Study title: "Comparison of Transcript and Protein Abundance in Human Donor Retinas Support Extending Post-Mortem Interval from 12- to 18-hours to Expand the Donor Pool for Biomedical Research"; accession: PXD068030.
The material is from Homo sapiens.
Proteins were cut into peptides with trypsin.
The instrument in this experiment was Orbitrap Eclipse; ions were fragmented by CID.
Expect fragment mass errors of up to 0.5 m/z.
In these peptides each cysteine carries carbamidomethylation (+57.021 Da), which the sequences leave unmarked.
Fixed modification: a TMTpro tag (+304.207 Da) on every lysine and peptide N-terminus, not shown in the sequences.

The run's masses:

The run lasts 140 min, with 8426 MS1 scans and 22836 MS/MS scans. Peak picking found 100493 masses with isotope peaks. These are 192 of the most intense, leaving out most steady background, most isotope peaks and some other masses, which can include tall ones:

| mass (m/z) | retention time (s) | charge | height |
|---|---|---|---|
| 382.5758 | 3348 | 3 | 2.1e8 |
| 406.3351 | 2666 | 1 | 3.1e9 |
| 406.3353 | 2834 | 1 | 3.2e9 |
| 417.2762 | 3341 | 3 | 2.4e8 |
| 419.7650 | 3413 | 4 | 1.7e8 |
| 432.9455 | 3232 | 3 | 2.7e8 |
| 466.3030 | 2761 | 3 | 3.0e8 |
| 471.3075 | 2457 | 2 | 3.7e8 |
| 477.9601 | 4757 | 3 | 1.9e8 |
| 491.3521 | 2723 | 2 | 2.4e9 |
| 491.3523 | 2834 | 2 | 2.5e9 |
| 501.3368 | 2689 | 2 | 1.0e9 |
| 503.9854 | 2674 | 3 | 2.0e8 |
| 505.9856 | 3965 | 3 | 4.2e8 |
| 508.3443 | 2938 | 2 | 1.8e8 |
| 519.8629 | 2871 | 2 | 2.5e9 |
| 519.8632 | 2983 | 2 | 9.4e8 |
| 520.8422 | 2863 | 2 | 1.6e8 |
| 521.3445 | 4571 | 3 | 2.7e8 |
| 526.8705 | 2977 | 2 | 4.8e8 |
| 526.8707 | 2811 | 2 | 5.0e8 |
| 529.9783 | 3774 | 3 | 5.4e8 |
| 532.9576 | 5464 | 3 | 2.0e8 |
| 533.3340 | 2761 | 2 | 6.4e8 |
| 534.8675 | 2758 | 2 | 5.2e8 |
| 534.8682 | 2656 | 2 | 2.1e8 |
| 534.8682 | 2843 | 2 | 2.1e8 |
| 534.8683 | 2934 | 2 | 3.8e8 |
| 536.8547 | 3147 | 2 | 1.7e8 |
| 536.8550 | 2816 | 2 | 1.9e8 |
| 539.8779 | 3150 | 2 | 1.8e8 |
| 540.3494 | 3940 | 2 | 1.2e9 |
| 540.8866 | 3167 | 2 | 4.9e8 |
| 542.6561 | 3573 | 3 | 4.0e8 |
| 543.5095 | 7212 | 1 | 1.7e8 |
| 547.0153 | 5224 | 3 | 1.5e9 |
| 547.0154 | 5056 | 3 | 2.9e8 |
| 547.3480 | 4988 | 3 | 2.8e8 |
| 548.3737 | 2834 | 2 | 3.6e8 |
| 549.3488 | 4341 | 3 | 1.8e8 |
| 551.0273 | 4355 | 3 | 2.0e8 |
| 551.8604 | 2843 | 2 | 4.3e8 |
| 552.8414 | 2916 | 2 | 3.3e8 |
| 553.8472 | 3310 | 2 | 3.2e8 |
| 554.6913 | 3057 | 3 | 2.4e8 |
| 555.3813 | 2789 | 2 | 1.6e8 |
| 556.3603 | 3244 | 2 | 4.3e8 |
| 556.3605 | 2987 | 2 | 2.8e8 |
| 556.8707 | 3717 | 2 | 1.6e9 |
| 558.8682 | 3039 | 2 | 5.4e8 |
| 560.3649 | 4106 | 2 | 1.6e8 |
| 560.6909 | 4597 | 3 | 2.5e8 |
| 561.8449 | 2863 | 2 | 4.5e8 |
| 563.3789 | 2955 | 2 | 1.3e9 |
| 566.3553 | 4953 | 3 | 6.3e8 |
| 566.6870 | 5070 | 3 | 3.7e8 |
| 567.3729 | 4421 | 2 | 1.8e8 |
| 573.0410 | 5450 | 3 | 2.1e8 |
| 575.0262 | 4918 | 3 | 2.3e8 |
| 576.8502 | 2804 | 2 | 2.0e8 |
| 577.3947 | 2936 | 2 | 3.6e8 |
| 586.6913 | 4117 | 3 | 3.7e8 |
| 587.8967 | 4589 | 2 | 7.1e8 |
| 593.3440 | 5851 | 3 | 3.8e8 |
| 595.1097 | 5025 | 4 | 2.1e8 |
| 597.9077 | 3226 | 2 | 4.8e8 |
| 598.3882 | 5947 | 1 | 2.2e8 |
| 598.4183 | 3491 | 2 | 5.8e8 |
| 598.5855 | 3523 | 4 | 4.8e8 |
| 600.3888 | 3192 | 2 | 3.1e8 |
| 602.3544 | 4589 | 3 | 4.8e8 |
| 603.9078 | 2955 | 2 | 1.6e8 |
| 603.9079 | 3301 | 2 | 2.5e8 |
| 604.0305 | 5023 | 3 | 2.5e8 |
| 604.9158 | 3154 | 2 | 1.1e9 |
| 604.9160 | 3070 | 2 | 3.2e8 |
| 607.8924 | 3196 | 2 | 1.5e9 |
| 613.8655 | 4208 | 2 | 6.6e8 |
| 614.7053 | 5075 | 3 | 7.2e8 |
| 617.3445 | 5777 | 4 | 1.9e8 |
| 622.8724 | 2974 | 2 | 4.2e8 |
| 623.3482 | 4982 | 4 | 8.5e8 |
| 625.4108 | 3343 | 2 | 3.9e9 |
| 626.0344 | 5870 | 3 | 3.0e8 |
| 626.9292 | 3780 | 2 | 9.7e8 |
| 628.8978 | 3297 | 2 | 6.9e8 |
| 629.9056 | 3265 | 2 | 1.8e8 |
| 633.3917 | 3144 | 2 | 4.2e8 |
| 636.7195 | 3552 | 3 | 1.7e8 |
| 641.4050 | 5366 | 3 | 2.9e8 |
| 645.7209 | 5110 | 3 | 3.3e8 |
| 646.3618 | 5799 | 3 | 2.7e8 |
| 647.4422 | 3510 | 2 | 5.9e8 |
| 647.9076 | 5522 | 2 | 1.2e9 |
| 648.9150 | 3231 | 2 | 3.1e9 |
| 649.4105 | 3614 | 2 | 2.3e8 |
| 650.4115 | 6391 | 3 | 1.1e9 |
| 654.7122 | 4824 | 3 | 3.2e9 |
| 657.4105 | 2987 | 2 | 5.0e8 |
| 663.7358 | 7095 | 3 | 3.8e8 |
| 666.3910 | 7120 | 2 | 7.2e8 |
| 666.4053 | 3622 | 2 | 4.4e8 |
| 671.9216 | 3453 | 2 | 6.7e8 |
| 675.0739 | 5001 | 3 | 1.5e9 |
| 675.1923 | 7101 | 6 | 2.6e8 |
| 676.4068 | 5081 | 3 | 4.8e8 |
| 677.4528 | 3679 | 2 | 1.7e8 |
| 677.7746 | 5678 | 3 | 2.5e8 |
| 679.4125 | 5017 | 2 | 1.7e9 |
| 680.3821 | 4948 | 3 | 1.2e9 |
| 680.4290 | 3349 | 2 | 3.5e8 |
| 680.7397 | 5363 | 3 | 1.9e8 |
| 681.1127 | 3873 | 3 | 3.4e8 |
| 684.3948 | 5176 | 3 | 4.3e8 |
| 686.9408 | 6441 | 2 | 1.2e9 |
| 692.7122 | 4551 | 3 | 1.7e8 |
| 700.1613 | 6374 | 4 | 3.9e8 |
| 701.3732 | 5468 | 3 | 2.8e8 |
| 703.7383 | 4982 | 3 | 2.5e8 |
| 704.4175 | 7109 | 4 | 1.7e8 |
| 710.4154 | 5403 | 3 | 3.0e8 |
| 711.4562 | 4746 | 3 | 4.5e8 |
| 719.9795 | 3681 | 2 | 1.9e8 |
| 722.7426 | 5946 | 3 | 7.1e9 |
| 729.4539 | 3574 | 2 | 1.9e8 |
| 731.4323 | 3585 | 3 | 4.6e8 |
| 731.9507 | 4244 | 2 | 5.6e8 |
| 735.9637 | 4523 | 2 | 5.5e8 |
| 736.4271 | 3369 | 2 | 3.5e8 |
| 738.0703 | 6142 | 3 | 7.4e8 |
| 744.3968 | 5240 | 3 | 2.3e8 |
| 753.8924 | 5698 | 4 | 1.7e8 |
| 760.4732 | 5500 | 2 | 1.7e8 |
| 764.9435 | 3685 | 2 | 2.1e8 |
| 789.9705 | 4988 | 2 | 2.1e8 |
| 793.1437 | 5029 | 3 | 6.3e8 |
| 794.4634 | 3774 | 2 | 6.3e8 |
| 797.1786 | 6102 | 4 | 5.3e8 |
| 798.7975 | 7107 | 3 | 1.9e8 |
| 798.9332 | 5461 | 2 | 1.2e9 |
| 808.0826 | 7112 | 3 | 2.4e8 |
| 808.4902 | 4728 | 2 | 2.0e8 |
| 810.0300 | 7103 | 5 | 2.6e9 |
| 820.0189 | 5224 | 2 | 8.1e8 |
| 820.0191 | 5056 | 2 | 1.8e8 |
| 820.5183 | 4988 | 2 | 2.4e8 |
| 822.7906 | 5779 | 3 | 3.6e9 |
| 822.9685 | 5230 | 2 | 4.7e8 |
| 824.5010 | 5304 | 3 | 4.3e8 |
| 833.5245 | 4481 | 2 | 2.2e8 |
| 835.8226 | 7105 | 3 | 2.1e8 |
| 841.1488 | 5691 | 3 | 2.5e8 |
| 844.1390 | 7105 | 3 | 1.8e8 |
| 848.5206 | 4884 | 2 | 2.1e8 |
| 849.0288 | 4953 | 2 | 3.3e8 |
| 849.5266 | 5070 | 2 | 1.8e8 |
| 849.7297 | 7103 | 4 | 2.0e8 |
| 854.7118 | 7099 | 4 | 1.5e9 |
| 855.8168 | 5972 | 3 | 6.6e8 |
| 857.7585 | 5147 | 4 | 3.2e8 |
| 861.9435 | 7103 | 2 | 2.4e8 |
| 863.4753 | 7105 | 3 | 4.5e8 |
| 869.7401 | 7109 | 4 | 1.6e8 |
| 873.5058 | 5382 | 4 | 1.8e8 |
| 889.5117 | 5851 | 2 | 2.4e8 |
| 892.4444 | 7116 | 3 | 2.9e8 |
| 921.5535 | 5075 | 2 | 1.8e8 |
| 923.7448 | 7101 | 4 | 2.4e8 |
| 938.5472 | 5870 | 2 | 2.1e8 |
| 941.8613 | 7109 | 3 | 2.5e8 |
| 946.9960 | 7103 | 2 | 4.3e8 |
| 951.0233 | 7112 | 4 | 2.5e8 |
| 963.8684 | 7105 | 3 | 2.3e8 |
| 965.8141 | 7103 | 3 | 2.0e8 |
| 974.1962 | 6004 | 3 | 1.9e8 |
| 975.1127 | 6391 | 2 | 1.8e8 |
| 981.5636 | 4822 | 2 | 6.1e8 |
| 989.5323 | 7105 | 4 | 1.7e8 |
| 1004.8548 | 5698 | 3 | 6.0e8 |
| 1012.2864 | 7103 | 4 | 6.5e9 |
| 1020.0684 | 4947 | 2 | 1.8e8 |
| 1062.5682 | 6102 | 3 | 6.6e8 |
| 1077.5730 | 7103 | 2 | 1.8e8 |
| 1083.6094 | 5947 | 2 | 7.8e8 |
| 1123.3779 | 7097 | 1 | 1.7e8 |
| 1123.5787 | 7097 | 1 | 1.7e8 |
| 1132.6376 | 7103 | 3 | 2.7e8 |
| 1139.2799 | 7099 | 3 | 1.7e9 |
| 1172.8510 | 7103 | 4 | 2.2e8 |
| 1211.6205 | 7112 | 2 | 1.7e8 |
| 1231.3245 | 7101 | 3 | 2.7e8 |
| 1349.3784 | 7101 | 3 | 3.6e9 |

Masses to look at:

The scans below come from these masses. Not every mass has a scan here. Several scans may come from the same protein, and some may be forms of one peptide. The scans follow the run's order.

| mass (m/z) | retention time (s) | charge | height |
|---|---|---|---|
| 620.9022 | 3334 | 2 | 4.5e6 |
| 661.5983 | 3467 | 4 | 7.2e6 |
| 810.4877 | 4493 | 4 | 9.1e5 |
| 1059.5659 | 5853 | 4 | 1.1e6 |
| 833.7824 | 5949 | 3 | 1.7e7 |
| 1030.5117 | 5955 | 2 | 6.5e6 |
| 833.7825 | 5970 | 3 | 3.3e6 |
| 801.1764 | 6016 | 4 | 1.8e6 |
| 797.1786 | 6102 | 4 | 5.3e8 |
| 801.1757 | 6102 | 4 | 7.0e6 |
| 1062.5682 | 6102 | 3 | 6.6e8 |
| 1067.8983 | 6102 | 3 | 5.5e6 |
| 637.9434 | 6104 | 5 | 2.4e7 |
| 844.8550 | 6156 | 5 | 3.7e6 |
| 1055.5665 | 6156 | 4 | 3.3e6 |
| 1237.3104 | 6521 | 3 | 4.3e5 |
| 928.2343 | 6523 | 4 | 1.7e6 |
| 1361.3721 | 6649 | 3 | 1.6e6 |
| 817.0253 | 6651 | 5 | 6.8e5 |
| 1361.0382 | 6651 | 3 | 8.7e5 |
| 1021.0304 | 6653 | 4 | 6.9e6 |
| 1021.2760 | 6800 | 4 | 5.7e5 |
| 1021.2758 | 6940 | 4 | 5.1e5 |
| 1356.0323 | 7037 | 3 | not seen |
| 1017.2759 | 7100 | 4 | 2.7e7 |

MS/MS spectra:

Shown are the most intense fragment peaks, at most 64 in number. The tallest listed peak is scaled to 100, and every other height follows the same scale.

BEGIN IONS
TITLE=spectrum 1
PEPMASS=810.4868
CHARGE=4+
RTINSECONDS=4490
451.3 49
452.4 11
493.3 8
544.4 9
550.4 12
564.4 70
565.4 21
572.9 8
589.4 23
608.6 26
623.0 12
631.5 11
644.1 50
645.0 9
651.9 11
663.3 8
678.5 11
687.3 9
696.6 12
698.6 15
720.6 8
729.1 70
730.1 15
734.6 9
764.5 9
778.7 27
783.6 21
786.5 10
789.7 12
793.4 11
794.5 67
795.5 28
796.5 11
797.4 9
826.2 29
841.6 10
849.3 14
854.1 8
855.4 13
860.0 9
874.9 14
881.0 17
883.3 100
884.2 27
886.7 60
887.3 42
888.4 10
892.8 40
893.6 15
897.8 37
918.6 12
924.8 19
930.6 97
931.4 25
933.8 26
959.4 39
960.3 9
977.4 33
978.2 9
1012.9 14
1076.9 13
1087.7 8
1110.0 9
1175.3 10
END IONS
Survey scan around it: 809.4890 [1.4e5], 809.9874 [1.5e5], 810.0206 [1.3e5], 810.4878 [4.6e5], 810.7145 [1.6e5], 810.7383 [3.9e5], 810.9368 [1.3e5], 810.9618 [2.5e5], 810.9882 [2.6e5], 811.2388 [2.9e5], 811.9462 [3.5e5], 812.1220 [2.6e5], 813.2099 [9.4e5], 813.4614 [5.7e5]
Peak assignments:
- y1+, 451.3
- y1+ 13C, 452.4
- y2+, 564.4
- y2+ 13C, 565.4
- b3+, 631.5
- b10++, 644.1
- b12-H2O++, 729.1
- y4+, 764.5
- b13++, 786.5
- b4+, 794.5
- b4+ 13C, 795.5
- y10++, 883.3
- y11++, 933.8
- y12++, 977.4
- y13++, 1012.9
- y15++, 1076.9
- b7+, 1087.7
- b16++, 1110.0
Best hit: VQVYPPVGAASTPTKLQESLLK
Posterior probability: 99%

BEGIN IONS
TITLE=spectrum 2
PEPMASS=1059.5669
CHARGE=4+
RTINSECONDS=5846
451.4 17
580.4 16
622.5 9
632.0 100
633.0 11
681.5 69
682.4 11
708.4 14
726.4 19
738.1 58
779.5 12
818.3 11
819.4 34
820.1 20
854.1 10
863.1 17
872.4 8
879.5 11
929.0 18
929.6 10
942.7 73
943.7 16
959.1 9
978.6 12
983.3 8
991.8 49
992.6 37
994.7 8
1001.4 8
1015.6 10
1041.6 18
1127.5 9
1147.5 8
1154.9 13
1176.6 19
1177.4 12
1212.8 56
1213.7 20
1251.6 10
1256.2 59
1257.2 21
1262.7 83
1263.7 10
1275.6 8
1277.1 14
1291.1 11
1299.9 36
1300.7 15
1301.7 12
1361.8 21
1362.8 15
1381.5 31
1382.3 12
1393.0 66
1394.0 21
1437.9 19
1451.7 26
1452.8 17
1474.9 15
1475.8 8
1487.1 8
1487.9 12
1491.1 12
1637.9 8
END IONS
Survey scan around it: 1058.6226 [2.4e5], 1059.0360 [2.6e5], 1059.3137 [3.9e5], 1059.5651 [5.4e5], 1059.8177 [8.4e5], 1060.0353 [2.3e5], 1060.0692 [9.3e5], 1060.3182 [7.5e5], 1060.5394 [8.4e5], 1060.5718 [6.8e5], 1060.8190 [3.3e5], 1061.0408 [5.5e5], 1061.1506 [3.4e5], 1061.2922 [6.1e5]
Peak assignments:
- y1+, 451.4
- y2+, 580.4
- b3+, 622.5
- b9++, 632.0
- b10++, 681.5
- y3+, 708.4
- y10++, 726.4
- b11++, 738.1
- y4+, 779.5
- b5+, 879.5
- y11++, 942.7
- y19+++, 959.1
- b6+, 978.6
- y20+++ or y12++, 991.8
- b17++, 1127.5
- y14++, 1154.9
- b18++, 1176.6
- y15++, 1212.8
- y16++, 1256.2
- b9+, 1262.7
- b9+ 13C, 1263.7
- y17++, 1299.9
- b10+, 1361.8
- b10+ 13C, 1362.8
- y18++, 1381.5
- b19++, 1393.0
- y19++, 1437.9
- y10+, 1451.7
- y10+ 13C, 1452.8
- b11+, 1474.9
- b11+ 13C, 1475.8
- y20++, 1487.1
- b21++, 1491.1
- b12+, 1637.9
Best hit: AFVEQVANVVLYSSDYYVKPVAM[Oxidation]EEAQEK
Posterior probability: 99%

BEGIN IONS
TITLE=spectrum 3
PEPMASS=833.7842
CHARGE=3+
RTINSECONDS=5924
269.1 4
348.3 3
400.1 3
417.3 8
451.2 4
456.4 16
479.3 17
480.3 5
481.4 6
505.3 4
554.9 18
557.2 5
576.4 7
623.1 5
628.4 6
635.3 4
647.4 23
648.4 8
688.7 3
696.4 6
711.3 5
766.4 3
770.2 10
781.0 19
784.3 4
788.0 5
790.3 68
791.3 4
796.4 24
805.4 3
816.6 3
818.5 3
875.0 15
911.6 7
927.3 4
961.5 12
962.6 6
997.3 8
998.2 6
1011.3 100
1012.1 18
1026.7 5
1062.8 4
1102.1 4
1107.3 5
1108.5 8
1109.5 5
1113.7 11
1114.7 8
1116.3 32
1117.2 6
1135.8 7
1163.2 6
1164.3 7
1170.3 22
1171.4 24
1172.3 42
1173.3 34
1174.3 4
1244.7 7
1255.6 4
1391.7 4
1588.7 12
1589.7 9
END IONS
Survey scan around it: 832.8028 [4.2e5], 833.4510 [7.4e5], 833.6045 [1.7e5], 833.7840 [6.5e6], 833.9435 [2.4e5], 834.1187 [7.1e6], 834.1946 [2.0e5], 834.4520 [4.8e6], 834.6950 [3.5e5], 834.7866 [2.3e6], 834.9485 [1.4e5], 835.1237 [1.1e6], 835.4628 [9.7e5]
Peak assignments:
- y2+, 269.1
- a1+, 348.3
- y5++, 456.4
- y4+, 479.3
- y4+ 13C, 480.3
- b2+, 505.3
- b7++, 554.9
- b3+, 576.4
- y8++, 623.1
- b8++, 628.4
- b4+, 647.4
- b4+ 13C, 648.4
- y9++, 696.4
- y10++, 770.2
- b15+++, 790.3
- a5+, 805.4
- y5+, 911.6
- b6+, 961.5
- b12++, 1011.3
- y6+, 1026.7
- y15++, 1062.8
- b14-H2O++, 1107.3
- b7+, 1108.5
- b7+ 13C, 1109.5
- y7+, 1113.7
- y7+ 13C, 1114.7
- b14++, 1116.3
- y8+, 1244.7
- b8+, 1255.6
- y9+, 1391.7
- b11+, 1588.7
- b11+ 13C, 1589.7
Best hit: AEAAWQFFMSDKPLHL
Posterior probability: 99%

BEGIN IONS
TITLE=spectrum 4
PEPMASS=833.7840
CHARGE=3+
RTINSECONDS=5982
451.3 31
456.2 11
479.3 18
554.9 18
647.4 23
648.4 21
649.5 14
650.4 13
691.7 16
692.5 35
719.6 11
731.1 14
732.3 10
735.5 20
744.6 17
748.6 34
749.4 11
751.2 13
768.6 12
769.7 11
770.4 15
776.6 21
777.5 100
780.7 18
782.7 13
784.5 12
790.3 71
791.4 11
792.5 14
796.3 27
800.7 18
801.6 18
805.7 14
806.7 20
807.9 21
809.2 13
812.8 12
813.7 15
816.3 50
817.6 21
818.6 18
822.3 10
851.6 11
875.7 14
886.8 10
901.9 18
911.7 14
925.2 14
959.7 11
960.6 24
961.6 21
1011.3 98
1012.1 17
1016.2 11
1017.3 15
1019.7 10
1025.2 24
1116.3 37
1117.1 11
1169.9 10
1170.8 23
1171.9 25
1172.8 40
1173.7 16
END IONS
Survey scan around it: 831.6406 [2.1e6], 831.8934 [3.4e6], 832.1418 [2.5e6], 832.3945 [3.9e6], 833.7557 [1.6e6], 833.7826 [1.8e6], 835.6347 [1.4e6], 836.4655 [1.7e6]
Peak assignments:
- y4+, 479.3
- b4+, 647.4
- b15+++, 790.3
- y5+, 911.7
- b12++, 1011.3
- b14++, 1116.3
Best hit: AEAAWQFFMSDKPLHL
Posterior probability: 30%

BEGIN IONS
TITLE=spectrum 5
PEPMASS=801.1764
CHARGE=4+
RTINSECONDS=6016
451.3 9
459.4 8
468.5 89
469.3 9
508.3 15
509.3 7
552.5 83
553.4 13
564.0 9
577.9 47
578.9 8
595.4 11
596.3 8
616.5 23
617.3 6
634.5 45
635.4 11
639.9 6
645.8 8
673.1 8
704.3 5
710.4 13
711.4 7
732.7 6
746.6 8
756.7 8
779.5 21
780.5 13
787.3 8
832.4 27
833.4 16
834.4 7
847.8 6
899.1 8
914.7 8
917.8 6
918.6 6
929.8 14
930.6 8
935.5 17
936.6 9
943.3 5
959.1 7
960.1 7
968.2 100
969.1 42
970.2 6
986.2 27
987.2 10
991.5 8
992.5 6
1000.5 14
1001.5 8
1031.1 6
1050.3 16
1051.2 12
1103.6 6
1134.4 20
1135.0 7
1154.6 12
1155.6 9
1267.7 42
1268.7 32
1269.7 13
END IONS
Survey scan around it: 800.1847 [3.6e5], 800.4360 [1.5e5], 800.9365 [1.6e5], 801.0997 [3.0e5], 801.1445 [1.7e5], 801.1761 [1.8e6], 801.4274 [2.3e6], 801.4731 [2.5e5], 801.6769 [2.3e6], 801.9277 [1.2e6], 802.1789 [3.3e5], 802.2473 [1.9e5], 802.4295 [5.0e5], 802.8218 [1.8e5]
Peak assignments:
- y1+, 451.3
- y6++, 468.5
- y2+, 508.3
- y8++, 552.5
- b7++, 577.9
- y3+, 595.4
- y9++, 616.5
- b8++, 634.5
- y10++, 673.1
- y4+, 710.4
- y4+ 13C, 711.4
- y11++, 746.6
- b4+, 779.5
- b4+ 13C, 780.5
- b13++, 929.8
- y6+, 935.5
- y6+ 13C, 936.6
- y15-H2O++, 959.1
- y15++, 968.2
- b14++, 986.2
- b6+, 991.5
- b6+ 13C, 992.5
- b15++, 1050.3
- y8+, 1103.6
- b17++, 1134.4
- b7+, 1154.6
- b7+ 13C, 1155.6
- b8+, 1267.7
- b8+ 13C, 1268.7
Best hit: LLTFPDYLPCSVM[Oxidation]LQPAPQDSGK
Posterior probability: 99%

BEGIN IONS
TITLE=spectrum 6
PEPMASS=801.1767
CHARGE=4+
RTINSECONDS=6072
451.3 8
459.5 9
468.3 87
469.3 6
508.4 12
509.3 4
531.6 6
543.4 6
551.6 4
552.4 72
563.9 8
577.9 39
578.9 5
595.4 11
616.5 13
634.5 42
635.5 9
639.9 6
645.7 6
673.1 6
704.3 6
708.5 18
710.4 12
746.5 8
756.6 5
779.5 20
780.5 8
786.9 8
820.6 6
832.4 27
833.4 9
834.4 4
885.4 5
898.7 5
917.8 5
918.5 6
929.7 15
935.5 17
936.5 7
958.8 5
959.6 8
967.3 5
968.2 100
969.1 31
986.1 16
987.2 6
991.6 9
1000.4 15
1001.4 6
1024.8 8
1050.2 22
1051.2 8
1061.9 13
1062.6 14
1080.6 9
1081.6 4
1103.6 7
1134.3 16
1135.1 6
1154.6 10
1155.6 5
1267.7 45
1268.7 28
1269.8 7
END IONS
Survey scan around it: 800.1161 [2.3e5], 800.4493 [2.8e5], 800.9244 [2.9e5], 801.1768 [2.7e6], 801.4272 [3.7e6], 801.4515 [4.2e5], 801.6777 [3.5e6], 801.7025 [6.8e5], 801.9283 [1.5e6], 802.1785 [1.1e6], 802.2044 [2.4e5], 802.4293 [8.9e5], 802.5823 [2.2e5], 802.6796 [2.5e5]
Same precursor as scan 5. Recurring here: that scan's y4+, y6+, y6++, y8+, y8++, y9++, y11++ and y15++.
Peak assignments:
- y1+, 451.3
- y6++, 468.3
- y2+, 508.4
- y2+ 13C, 509.3
- y8++, 552.4
- b7++, 577.9
- y3+, 595.4
- y9++, 616.5
- b8++, 634.5
- y4+, 710.4
- y11++, 746.5
- b4+, 779.5
- b4+ 13C, 780.5
- y12-H2O++, 786.9
- y6-NH3+, 918.5
- b13++, 929.7
- y6+, 935.5
- y6+ 13C, 936.5
- y15++, 968.2
- b14++, 986.1
- b6+, 991.6
- b15++, 1050.2
- y8+, 1103.6
- b17++, 1134.3
- b7+, 1154.6
- b7+ 13C, 1155.6
- b8+, 1267.7
- b8+ 13C, 1268.7
Best hit: LLTFPDYLPCSVM[Oxidation]LQPAPQDSGK
Posterior probability: 99%

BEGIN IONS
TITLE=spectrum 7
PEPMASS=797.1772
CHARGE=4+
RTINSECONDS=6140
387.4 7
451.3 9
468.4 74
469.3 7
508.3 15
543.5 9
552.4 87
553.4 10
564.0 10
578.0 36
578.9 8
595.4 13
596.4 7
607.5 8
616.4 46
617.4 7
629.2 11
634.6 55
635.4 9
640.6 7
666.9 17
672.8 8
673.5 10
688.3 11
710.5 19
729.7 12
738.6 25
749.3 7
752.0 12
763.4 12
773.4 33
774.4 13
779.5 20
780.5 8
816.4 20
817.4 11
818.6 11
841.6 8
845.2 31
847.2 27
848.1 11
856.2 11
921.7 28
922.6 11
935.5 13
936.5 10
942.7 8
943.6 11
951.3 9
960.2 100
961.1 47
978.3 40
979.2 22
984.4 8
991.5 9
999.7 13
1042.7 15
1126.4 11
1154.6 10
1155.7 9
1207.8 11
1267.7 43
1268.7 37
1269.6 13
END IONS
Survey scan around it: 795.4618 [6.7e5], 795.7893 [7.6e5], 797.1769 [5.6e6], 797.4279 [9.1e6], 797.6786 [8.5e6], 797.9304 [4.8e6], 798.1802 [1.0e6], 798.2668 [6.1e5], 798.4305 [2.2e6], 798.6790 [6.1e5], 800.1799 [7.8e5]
Compared with scan 5, this peptide measures about 16.00 Da lighter. The peaks in common include scan 5's y2+, y3+, y4+, y6+, y6++, y8++, y9++ and y10++. Moved by the same mass, divided by the ion's charge: that scan's b13++ to 921.7, b14++ to 978.3, b17++ to 1126.4, y11++ to 738.6, y15++ to 960.2.
Peak assignments:
- y1+, 451.3
- y6++, 468.4
- y2+, 508.3
- y8++, 552.4
- b7++, 578.0
- y3+, 595.4
- y3+ 13C, 596.4
- y9++, 616.4
- b8++, 634.6
- y10++, 672.8
- y4+, 710.5
- y11++, 738.6
- b4+, 779.5
- b4+ 13C, 780.5
- b12-H2O++, 847.2
- b12++, 856.2
- b13++, 921.7
- y6+, 935.5
- y15++, 960.2
- b14++, 978.3
- b6+, 991.5
- b17++, 1126.4
- b7+, 1154.6
- b8+, 1267.7
- b8+ 13C, 1268.7
Best hit: LLTFPDYLPCSVMLQPAPQDSGK
Posterior probability: 99%

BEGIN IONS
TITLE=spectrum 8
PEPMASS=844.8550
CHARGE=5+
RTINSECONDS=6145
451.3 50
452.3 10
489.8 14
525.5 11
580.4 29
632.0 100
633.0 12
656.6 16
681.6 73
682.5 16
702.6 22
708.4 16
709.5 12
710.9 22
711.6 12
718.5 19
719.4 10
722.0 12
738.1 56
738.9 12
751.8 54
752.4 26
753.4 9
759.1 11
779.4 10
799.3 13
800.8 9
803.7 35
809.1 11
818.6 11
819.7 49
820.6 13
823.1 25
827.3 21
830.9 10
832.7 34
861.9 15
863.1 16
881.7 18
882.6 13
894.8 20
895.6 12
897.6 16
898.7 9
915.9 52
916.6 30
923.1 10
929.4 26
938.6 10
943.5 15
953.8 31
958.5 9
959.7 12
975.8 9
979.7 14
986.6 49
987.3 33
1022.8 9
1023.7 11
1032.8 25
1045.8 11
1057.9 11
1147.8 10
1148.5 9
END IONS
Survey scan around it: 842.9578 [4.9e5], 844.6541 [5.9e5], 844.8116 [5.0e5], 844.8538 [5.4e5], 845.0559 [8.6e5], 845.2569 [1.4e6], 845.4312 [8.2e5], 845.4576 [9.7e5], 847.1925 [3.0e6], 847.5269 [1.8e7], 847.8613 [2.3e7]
Peak assignments:
- y1+, 451.3
- y1+ 13C, 452.3
- y2+, 580.4
- b9++, 632.0
- b10++, 681.6
- y3+, 708.4
- b11++, 738.1
- y4+, 779.4
- y15+++, 803.7
- b12++, 819.7
- y16+++, 832.7
- y18+++, 915.9
- y19+++, 953.8
- y20+++, 986.6
- b16++, 1045.8
Best hit: AFVEQVANVVLYSSDYYVKPVAMEEAQEK via the M+1 peak
Posterior probability: 85%

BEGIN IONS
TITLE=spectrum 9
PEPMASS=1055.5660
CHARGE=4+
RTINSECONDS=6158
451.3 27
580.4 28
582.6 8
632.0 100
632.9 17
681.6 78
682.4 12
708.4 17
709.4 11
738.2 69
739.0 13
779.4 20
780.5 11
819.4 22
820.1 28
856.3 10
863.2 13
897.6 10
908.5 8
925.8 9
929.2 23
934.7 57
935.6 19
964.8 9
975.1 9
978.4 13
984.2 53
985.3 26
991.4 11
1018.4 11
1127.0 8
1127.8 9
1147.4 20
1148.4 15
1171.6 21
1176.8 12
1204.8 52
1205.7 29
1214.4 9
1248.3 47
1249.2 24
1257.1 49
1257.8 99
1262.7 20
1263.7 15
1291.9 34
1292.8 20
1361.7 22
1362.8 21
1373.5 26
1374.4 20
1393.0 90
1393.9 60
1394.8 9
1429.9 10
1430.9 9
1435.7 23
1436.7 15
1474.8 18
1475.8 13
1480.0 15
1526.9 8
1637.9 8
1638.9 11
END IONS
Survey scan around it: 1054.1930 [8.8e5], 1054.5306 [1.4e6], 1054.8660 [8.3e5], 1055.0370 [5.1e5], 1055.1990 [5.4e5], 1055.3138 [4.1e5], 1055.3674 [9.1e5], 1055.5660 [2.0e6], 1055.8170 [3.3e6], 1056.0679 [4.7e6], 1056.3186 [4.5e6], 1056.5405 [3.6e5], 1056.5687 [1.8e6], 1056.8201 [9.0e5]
Relative to scan 2, this peptide measures about 16.00 Da lighter. Shared peaks include that scan's b12+, b17++, b18++, b19++, y1+, y2+, y3+ and y4+. Shifted by that mass, divided by the ion's charge: scan 2's y10+ to 1435.7, y11++ to 934.7, y14++ to 1147.4, y15++ to 1204.8, y16++ to 1248.3.
Peak assignments:
- y1+, 451.3
- y2+, 580.4
- b9++, 632.0
- b10++, 681.6
- y3+, 708.4
- b11++, 738.2
- y4+, 779.4
- y4+ 13C, 780.5
- b14-H2O++, 897.6
- y5+, 908.5
- y11++, 934.7
- b6+, 978.4
- y12++, 984.2
- b17++, 1127.0
- y14++, 1147.4
- b18++, 1176.8
- y15++, 1204.8
- y16++, 1248.3
- b9+, 1262.7
- b9+ 13C, 1263.7
- y17++, 1291.9
- b10+, 1361.7
- b10+ 13C, 1362.8
- y18++, 1373.5
- b19++, 1393.0
- y19++, 1429.9
- y10+, 1435.7
- y10+ 13C, 1436.7
- b11+, 1474.8
- b11+ 13C, 1475.8
- b12+, 1637.9
Best hit: AFVEQVANVVLYSSDYYVKPVAMEEAQEK
Posterior probability: 99%

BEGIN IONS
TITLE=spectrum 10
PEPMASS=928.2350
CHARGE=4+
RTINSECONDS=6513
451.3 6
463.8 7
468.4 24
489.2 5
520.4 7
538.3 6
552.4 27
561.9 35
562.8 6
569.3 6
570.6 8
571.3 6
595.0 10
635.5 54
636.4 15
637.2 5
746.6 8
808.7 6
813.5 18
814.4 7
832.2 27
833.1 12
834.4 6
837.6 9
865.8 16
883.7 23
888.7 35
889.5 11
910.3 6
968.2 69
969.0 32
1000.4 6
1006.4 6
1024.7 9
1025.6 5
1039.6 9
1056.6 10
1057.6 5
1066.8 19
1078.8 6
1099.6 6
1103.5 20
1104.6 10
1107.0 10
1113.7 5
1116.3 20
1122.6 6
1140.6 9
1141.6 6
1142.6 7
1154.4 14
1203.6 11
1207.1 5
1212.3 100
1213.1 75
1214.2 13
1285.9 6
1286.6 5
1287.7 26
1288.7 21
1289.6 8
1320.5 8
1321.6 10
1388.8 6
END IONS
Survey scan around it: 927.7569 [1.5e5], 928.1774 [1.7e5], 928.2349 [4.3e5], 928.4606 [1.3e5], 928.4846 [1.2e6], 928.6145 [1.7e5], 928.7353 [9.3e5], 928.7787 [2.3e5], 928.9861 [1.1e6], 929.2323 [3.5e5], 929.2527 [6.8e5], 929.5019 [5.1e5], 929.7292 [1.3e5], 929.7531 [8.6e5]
Compared with scan 6, this peptide measures about 508.23 Da heavier. Recurring here: scan 6's y1+, y6++, y8+, y8++, y11++ and y15++. Shifted by that mass, divided by the ion's charge: that scan's b4+ to 1287.7 (b8+ here), b8++ to 888.7 (b12++ here).
Peak assignments:
- y1+, 451.3
- y6++, 468.4
- y8++, 552.4
- b2+, 569.3
- y11++, 746.6
- b4+, 813.5
- b4+ 13C, 814.4
- b12++, 888.7
- y15++, 968.2
- y7+, 1006.4
- y16++, 1024.7
- b6+, 1039.6
- y8+, 1103.5
- y8+ 13C, 1104.6
- b7-H2O+, 1122.6
- b7+, 1140.6
- b7+ 13C, 1141.6
- y19++, 1212.3
- y20++, 1285.9
- b8+, 1287.7
- b8+ 13C, 1288.7
Best hit: TYPFLLTFPDYLPCSVM[Oxidation]LQPAPQDSGK
Posterior probability: 99%

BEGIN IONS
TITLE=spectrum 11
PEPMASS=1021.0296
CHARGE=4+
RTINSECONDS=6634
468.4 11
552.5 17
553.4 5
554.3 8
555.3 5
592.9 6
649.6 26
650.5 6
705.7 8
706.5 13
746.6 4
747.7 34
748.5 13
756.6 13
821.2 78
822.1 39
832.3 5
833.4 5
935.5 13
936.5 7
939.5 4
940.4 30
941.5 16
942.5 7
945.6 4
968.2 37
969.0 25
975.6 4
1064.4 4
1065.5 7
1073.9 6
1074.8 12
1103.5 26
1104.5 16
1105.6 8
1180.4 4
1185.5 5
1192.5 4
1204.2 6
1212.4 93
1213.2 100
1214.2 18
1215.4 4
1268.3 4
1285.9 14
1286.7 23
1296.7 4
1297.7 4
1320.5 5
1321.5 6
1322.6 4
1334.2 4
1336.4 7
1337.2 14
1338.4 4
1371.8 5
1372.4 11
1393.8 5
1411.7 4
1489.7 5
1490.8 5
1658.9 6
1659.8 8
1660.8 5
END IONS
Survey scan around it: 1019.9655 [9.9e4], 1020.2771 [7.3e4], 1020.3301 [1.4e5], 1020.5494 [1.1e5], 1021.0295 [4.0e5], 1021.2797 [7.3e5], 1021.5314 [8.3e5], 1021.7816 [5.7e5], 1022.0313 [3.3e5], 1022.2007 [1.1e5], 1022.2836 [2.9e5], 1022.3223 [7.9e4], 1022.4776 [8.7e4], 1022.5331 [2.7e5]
Relative to scan 10, this peptide measures about 371.18 Da heavier. The peaks in common include scan 10's y6++, y8+, y8++, y15++, y19++ and y20++. Shifted by that mass: scan 10's b2+ to 940.4 (b6+ here), b8+ to 1658.9 (b12+ here).
Peak assignments:
- y6++, 468.4
- y8++, 552.5
- b9++, 649.6
- b11++, 756.6
- y6+, 935.5
- y6+ 13C, 936.5
- b6+, 940.4
- b6+ 13C, 941.5
- y15++, 968.2
- y8+, 1103.5
- y8+ 13C, 1104.5
- y19++, 1212.4
- y20++, 1285.9
- b20-H2O++, 1286.7
- b9+, 1297.7
- y21++, 1336.4
- b10-NH3+, 1393.8
- b23++, 1489.7
- b12+, 1658.9
- y13-H2O+, 1659.8
Best hit: LGSNTYPFLLTFPDYLPCSVM[Oxidation]LQPAPQDSGK
Posterior probability: 90%

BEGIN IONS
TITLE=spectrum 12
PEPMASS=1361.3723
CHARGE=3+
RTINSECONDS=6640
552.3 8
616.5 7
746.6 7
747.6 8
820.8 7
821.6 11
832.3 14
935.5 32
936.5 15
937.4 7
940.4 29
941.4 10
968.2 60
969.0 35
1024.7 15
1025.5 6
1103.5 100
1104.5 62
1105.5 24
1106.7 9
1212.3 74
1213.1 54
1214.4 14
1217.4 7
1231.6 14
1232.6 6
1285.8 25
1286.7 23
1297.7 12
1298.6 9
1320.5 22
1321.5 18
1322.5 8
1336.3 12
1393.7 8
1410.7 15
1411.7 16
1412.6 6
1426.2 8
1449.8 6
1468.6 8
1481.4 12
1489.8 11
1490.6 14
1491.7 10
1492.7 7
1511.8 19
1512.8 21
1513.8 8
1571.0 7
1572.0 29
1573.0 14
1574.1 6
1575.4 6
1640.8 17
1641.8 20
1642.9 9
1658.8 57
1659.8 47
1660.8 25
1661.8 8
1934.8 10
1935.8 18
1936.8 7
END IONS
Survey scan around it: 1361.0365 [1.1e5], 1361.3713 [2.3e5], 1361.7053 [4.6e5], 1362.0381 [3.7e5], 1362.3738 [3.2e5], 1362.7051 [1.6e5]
Peak assignments:
- y8++, 552.3
- y9++, 616.5
- y11++, 746.6
- y6+, 935.5
- y6+ 13C, 936.5
- b6+, 940.4
- b6+ 13C, 941.4
- y15++, 968.2
- y16++, 1024.7
- y8+, 1103.5
- y8+ 13C, 1104.5
- y19++, 1212.3
- y9+, 1231.6
- y9+ 13C, 1232.6
- y20++, 1285.8
- b9+, 1297.7
- b9+ 13C, 1298.6
- y21++, 1336.3
- b10-NH3+, 1393.7
- b10+, 1410.7
- b10+ 13C, 1411.7
- b22++, 1426.2
- b23++, 1489.8
- b11+, 1511.8
- b11+ 13C, 1512.8
- b12-H2O+, 1640.8
- b12-NH3+, 1641.8
- b12-NH3+ 13C, 1642.9
- b12+, 1658.8
- b12+ 13C, 1659.8
- y15+, 1934.8
Best hit: LGSNTYPFLLTFPDYLPCSVM[Oxidation]LQPAPQDSGK via the M+1 peak
Posterior probability: 90%

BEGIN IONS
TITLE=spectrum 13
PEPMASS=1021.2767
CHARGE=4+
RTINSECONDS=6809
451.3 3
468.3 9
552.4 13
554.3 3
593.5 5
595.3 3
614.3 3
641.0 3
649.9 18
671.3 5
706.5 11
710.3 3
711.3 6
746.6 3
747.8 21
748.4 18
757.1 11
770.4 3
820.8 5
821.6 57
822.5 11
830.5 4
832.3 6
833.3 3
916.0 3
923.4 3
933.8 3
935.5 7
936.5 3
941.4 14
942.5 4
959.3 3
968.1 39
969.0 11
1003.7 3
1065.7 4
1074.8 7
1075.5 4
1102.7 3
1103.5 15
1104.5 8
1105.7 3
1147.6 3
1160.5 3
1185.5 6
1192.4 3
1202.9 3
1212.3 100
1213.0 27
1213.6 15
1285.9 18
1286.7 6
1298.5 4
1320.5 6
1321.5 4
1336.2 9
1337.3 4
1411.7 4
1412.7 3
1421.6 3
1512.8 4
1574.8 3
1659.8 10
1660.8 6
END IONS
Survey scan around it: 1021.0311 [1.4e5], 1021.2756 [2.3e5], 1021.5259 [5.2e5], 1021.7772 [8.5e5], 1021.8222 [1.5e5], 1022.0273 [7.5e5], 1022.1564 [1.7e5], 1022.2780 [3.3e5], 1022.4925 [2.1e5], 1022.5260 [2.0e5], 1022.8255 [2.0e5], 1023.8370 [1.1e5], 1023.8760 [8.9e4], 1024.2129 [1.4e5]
Against scan 11, this peptide measures about 0.99 Da heavier. The peaks in common include scan 11's y6+, y6++, y8+, y8++, y15++, y19++, y20++ and y21++.
Peak assignments:
- y1+, 451.3
- y6++, 468.3
- y8++, 552.4
- y3+, 595.3
- b9++, 649.9
- b10++, 706.5
- y4+, 710.3
- b11++, 757.1
- b12-H2O++ or y5-NH3+, 821.6
- b6-H2O+, 923.4
- y6+, 935.5
- y6+ 13C, 936.5
- b6+, 941.4
- b6+ 13C, 942.5
- y15++, 968.1
- b16++, 1074.8
- y8+, 1103.5
- y8+ 13C, 1104.5
- b8+, 1185.5
- y19++, 1212.3
- y9-H2O+, 1213.6
- y20++, 1285.9
- b9+, 1298.5
- y21++, 1336.2
- b10+, 1411.7
- b10+ 13C, 1412.7
- b11+, 1512.8
- b12+ or y13-H2O+, 1659.8
Best hit: LGSN[Deamidated]TYPFLLTFPDYLPCSVM[Oxidation]LQPAPQDSGK
Posterior probability: 80%

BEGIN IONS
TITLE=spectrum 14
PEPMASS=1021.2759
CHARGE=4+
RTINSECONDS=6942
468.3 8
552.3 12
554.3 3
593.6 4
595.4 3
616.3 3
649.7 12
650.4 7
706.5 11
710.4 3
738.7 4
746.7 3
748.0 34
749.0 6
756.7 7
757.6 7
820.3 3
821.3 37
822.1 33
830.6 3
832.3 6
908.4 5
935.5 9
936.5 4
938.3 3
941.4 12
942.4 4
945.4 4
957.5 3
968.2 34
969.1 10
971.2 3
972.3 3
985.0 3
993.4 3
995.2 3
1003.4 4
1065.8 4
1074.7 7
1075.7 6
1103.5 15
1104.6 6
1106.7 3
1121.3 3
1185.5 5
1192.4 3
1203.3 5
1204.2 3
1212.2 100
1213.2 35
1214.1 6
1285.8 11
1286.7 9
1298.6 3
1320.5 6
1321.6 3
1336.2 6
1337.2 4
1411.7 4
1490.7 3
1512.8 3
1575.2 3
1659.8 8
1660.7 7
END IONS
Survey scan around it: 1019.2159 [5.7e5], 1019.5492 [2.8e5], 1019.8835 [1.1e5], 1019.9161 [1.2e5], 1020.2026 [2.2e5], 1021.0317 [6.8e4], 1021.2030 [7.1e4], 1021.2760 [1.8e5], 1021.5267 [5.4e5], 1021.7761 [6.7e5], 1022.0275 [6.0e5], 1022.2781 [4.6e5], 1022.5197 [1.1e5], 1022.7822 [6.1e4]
Relative to scan 11, this peptide measures about 0.99 Da heavier. Shared peaks include that scan's y6+, y6++, y8+, y8++, y15++, y19++, y20++ and y21++.
Peak assignments:
- y6++, 468.3
- y8++, 552.3
- y3+, 595.4
- y9++, 616.3
- b9++, 649.7
- b10++, 706.5
- y4+, 710.4
- y5-H2O+, 820.3
- y6+, 935.5
- y6+ 13C, 936.5
- b6+, 941.4
- b6+ 13C, 942.4
- y15++, 968.2
- b16++, 1074.7
- y8+, 1103.5
- y8+ 13C, 1104.6
- b8+, 1185.5
- y19++, 1212.2
- y20++, 1285.8
- b9+, 1298.6
- y21++, 1336.2
- b10+, 1411.7
- b11+, 1512.8
Best hit: LGSN[Deamidated]TYPFLLTFPDYLPCSVM[Oxidation]LQPAPQDSGK
Posterior probability: 80%

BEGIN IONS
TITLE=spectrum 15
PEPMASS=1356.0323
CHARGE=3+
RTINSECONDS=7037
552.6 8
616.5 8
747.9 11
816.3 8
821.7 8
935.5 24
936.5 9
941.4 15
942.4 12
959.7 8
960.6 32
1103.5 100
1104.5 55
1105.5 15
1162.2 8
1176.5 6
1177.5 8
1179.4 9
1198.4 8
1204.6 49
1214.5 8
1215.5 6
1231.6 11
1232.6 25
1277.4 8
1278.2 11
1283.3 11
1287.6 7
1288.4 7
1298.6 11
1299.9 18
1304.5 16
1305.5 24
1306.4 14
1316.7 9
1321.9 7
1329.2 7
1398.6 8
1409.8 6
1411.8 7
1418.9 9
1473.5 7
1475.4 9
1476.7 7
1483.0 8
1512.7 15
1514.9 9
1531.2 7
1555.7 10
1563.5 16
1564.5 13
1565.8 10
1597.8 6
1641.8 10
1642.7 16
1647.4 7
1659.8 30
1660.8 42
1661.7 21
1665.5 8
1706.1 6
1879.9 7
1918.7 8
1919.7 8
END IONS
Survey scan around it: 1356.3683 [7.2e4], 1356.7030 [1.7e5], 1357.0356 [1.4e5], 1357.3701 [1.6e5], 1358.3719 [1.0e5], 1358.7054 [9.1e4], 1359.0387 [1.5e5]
Compared with scan 11, this peptide measures about 15.01 Da lighter. Shared peaks include scan 11's y6+ and y8+. Moved by the same mass, divided by the ion's charge: scan 11's y19++ to 1204.6.
Peak assignments:
- y9++, 616.5
- y6+, 935.5
- y6+ 13C, 936.5
- b6+, 941.4
- y15++, 959.7
- y8+, 1103.5
- y8+ 13C, 1104.5
- y19++, 1204.6
- y9+, 1231.6
- b9+, 1298.6
- b10+, 1411.8
- b11+, 1512.7
- y24++, 1514.9
- b24++, 1531.2
- y25++, 1563.5
- b12-H2O+, 1641.8
- b12+, 1659.8
Best hit: LGSN[Deamidated]TYPFLLTFPDYLPCSVMLQPAPQDSGK
Posterior probability: 80%

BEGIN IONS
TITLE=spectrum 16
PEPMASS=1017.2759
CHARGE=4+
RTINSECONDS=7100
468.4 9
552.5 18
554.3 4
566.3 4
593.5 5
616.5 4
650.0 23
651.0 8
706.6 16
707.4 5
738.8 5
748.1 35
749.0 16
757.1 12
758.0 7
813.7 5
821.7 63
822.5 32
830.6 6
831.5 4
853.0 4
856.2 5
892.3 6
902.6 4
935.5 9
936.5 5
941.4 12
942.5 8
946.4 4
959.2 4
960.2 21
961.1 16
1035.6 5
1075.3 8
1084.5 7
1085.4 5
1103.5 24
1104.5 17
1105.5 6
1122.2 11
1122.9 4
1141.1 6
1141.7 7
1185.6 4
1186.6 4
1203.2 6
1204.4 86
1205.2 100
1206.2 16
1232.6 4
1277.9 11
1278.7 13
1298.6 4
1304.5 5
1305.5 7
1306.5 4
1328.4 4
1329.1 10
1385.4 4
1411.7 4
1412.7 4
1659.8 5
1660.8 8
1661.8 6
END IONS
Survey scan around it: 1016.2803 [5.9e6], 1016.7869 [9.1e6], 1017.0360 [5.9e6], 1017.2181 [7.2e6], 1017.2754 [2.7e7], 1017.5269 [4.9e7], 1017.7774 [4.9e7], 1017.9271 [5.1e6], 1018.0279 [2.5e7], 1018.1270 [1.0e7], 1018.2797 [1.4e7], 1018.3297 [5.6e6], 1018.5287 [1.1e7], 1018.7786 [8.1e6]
Against scan 11, this peptide measures about 15.01 Da lighter. Recurring here: scan 11's b9++, b11++, y6+, y6++, y8+ and y8++. Moved by the same mass, divided by the ion's charge: that scan's y15++ to 960.2, y19++ to 1204.4.
Peak assignments:
- y6++, 468.4
- y8++, 552.5
- y9++, 616.5
- b9++, 650.0
- b10++, 706.6
- b11++, 757.1
- y6+, 935.5
- y6+ 13C, 936.5
- b6+, 941.4
- b6+ 13C, 942.5
- y15++, 960.2
- y8+, 1103.5
- y8+ 13C, 1104.5
- b8+, 1185.6
- b8+ 13C, 1186.6
- b18++, 1203.2
- y19++, 1204.4
- y20++, 1277.9
- b9+, 1298.6
- y21++, 1328.4
- b10+, 1411.7
- b10+ 13C, 1412.7
- b12+, 1659.8
Best hit: LGSN[Deamidated]TYPFLLTFPDYLPCSVMLQPAPQDSGK
Posterior probability: 80%

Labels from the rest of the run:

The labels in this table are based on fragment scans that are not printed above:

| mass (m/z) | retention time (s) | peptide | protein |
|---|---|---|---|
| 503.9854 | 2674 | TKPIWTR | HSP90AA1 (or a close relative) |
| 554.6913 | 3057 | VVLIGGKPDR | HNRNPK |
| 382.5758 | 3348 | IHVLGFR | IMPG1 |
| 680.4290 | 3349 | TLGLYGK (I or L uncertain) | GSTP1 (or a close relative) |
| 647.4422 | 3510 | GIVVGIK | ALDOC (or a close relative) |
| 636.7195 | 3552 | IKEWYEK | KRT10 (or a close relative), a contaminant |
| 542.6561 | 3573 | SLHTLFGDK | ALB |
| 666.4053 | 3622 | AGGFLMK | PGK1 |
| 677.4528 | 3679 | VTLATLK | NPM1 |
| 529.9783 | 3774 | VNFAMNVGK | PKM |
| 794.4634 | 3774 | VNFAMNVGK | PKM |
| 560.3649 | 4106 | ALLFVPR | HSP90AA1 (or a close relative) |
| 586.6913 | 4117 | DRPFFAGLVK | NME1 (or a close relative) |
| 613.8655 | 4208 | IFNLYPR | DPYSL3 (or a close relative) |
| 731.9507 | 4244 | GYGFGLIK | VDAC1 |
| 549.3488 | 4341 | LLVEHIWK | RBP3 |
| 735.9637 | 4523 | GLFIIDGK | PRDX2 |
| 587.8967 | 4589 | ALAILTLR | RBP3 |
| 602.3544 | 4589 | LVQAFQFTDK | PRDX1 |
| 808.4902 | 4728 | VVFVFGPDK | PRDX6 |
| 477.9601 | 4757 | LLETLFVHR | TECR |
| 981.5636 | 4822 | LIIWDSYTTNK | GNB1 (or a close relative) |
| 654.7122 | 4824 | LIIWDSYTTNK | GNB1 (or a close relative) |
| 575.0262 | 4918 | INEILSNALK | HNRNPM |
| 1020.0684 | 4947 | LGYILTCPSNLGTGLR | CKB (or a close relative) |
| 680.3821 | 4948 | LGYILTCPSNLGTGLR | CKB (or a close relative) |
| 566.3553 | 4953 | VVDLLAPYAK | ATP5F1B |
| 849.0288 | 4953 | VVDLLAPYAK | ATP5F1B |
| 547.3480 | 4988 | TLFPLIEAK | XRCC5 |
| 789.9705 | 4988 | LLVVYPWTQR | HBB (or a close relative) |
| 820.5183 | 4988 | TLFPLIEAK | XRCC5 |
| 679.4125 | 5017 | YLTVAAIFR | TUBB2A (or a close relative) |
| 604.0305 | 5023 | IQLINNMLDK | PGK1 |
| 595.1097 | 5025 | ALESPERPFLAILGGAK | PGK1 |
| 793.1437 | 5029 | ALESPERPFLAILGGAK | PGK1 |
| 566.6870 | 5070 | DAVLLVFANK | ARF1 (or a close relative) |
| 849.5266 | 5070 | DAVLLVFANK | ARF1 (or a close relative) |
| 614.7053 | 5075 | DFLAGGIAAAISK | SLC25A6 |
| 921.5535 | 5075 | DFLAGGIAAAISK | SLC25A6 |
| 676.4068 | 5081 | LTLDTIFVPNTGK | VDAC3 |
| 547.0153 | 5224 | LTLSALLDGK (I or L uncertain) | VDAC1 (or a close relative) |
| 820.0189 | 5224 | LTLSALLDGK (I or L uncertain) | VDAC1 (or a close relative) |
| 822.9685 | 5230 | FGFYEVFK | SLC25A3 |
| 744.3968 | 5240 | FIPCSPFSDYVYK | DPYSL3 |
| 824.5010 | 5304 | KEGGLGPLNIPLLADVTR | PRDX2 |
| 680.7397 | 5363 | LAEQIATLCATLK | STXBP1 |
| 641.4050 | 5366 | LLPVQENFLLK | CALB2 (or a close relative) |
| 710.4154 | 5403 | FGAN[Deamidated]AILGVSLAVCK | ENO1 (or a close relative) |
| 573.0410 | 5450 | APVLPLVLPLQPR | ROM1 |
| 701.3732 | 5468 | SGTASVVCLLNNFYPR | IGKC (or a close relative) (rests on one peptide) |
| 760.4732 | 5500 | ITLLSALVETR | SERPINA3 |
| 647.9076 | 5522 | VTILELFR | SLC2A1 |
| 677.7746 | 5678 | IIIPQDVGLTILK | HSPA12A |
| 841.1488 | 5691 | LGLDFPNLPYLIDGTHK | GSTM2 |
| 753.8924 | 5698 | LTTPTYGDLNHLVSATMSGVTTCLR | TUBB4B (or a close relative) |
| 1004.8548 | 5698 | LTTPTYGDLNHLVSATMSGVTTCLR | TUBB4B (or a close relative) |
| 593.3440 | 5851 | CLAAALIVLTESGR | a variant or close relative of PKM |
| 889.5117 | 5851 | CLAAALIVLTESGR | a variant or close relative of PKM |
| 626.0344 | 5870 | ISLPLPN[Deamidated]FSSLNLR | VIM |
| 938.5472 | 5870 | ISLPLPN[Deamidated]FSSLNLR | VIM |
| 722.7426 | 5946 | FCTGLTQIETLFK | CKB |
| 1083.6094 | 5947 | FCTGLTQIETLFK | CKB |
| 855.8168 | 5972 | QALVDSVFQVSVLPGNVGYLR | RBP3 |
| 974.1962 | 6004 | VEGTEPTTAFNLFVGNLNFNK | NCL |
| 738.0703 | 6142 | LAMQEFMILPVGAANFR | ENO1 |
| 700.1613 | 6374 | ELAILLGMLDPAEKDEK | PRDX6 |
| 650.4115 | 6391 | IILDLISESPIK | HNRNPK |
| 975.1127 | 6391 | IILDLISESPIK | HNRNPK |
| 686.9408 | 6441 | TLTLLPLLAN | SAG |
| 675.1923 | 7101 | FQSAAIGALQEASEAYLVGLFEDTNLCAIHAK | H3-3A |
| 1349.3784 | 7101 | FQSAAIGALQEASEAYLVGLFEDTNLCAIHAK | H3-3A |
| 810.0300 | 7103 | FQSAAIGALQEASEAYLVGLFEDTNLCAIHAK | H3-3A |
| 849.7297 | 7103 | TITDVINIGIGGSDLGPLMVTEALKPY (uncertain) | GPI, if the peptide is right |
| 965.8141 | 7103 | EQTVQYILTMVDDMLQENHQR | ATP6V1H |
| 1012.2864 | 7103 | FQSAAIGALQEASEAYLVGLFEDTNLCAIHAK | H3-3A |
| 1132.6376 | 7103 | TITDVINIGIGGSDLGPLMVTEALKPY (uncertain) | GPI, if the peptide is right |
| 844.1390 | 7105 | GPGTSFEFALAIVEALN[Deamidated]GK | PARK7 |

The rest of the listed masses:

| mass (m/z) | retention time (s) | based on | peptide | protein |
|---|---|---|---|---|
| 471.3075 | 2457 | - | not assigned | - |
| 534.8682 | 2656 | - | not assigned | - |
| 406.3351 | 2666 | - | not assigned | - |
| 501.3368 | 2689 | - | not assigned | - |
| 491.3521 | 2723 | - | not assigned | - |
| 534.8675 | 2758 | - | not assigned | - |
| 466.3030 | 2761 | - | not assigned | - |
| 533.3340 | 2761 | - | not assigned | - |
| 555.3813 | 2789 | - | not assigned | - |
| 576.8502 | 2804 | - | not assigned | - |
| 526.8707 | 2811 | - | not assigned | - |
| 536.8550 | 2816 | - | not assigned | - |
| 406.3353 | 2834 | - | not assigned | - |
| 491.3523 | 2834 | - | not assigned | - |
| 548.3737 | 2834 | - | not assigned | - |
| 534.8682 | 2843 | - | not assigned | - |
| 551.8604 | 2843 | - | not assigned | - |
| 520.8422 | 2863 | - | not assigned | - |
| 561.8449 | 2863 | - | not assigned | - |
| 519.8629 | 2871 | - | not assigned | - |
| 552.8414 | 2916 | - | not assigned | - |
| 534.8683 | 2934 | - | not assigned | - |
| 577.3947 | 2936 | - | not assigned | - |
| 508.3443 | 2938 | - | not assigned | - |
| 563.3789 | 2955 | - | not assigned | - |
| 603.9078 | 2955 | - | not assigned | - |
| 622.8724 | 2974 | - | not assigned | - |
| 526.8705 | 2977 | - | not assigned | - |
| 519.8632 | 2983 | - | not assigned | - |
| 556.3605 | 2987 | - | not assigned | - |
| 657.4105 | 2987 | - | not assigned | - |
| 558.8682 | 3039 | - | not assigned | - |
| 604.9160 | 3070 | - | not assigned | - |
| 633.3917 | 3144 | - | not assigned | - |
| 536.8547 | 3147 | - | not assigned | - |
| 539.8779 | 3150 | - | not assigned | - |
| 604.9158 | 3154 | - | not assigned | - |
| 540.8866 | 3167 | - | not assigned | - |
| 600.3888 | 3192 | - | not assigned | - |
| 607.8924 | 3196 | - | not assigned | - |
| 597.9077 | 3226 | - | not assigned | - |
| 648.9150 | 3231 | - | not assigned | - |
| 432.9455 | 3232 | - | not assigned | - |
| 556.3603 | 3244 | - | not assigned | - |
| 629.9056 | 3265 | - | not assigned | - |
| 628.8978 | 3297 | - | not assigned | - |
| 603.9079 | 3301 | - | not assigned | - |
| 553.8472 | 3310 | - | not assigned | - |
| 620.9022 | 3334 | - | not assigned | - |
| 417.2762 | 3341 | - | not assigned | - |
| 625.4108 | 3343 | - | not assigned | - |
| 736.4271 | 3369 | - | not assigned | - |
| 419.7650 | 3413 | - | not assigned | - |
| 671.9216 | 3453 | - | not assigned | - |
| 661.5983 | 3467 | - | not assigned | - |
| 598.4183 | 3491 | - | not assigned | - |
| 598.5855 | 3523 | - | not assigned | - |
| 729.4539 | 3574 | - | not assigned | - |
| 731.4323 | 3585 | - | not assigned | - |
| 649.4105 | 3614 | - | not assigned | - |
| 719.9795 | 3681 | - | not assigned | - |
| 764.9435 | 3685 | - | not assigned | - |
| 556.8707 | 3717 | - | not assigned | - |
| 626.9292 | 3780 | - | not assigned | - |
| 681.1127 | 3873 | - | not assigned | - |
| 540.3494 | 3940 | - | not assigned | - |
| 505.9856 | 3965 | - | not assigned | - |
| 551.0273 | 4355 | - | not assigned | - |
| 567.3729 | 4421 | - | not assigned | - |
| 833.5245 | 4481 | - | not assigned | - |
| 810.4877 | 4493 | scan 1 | VQVYPPVGAASTPTKLQESLLK | SAG |
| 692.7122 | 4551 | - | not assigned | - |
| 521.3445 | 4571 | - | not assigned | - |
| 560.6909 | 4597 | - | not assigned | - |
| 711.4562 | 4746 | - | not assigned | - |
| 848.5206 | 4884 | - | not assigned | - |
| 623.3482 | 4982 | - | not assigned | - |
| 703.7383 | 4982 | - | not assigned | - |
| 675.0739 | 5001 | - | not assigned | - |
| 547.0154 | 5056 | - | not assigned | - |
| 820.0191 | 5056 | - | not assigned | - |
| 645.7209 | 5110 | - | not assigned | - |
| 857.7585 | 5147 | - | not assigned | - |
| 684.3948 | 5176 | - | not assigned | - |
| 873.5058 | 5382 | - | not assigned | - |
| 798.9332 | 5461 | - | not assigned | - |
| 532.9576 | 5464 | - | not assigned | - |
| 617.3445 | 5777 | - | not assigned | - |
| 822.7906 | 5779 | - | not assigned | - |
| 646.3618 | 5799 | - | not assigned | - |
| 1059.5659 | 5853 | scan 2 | AFVEQVANVVLYSSDYYVKPVAM[Oxidation]EEAQEK | SAG |
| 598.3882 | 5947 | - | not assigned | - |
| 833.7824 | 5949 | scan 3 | AEAAWQFFMSDKPLHL | SAG |
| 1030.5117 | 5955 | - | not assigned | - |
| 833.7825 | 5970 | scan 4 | AEAAWQFFMSDKPLHL (only a guess) | SAG, if the peptide is right |
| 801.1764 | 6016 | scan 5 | LLTFPDYLPCSVM[Oxidation]LQPAPQDSGK | SAG |
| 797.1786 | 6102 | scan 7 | LLTFPDYLPCSVMLQPAPQDSGK | SAG |
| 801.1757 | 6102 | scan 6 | LLTFPDYLPCSVM[Oxidation]LQPAPQDSGK | SAG |
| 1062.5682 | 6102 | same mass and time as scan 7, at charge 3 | LLTFPDYLPCSVMLQPAPQDSGK | SAG |
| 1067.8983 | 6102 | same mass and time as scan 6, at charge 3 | LLTFPDYLPCSVM[Oxidation]LQPAPQDSGK | SAG |
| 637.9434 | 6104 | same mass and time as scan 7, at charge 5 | LLTFPDYLPCSVMLQPAPQDSGK | SAG |
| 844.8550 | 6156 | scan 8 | AFVEQVANVVLYSSDYYVKPVAMEEAQEK via the M+1 peak | SAG |
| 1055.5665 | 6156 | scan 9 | AFVEQVANVVLYSSDYYVKPVAMEEAQEK | SAG |
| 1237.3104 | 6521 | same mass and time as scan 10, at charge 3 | TYPFLLTFPDYLPCSVM[Oxidation]LQPAPQDSGK | SAG |
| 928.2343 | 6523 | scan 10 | TYPFLLTFPDYLPCSVM[Oxidation]LQPAPQDSGK | SAG |
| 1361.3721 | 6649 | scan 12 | LGSNTYPFLLTFPDYLPCSVM[Oxidation]LQPAPQDSGK via the M+1 peak | SAG |
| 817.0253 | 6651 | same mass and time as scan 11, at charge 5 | LGSNTYPFLLTFPDYLPCSVM[Oxidation]LQPAPQDSGK | SAG |
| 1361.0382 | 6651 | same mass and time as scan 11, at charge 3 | LGSNTYPFLLTFPDYLPCSVM[Oxidation]LQPAPQDSGK | SAG |
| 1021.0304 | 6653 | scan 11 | LGSNTYPFLLTFPDYLPCSVM[Oxidation]LQPAPQDSGK | SAG |
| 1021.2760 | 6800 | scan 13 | LGSN[Deamidated]TYPFLLTFPDYLPCSVM[Oxidation]LQPAPQDSGK (uncertain) | SAG, if the peptide is right |
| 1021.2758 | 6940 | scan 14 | LGSN[Deamidated]TYPFLLTFPDYLPCSVM[Oxidation]LQPAPQDSGK (uncertain) | SAG, if the peptide is right |
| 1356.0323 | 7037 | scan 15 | LGSN[Deamidated]TYPFLLTFPDYLPCSVMLQPAPQDSGK (uncertain) | SAG, if the peptide is right |
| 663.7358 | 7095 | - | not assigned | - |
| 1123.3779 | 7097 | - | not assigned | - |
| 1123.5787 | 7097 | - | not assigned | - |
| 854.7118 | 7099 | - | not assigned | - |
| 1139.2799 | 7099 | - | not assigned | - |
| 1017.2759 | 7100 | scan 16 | LGSN[Deamidated]TYPFLLTFPDYLPCSVMLQPAPQDSGK (uncertain) | SAG, if the peptide is right |
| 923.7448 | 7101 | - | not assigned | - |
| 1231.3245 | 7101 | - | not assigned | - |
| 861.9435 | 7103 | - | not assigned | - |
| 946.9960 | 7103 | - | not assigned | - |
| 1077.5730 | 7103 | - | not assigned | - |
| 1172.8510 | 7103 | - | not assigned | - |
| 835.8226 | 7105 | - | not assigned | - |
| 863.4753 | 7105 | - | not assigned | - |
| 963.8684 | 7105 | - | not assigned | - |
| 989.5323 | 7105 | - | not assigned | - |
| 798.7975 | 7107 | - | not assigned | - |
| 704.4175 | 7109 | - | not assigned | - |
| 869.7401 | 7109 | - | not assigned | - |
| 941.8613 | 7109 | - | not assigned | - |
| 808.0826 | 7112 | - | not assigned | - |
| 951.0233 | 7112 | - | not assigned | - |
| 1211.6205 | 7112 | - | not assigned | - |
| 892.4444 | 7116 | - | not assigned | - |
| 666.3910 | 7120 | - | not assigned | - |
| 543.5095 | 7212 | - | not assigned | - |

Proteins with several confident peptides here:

- Scans 1, 2, 3, 5, 6, 7, 8, 9, 10, 11 and 12: 6 peptides of S-arrestin (SAG, P10523). These scans cover residues 92-113, 115-145, 194-209 and 243-271 of its 405 residues. Scans 4, 13, 14, 15 and 16 may belong here too.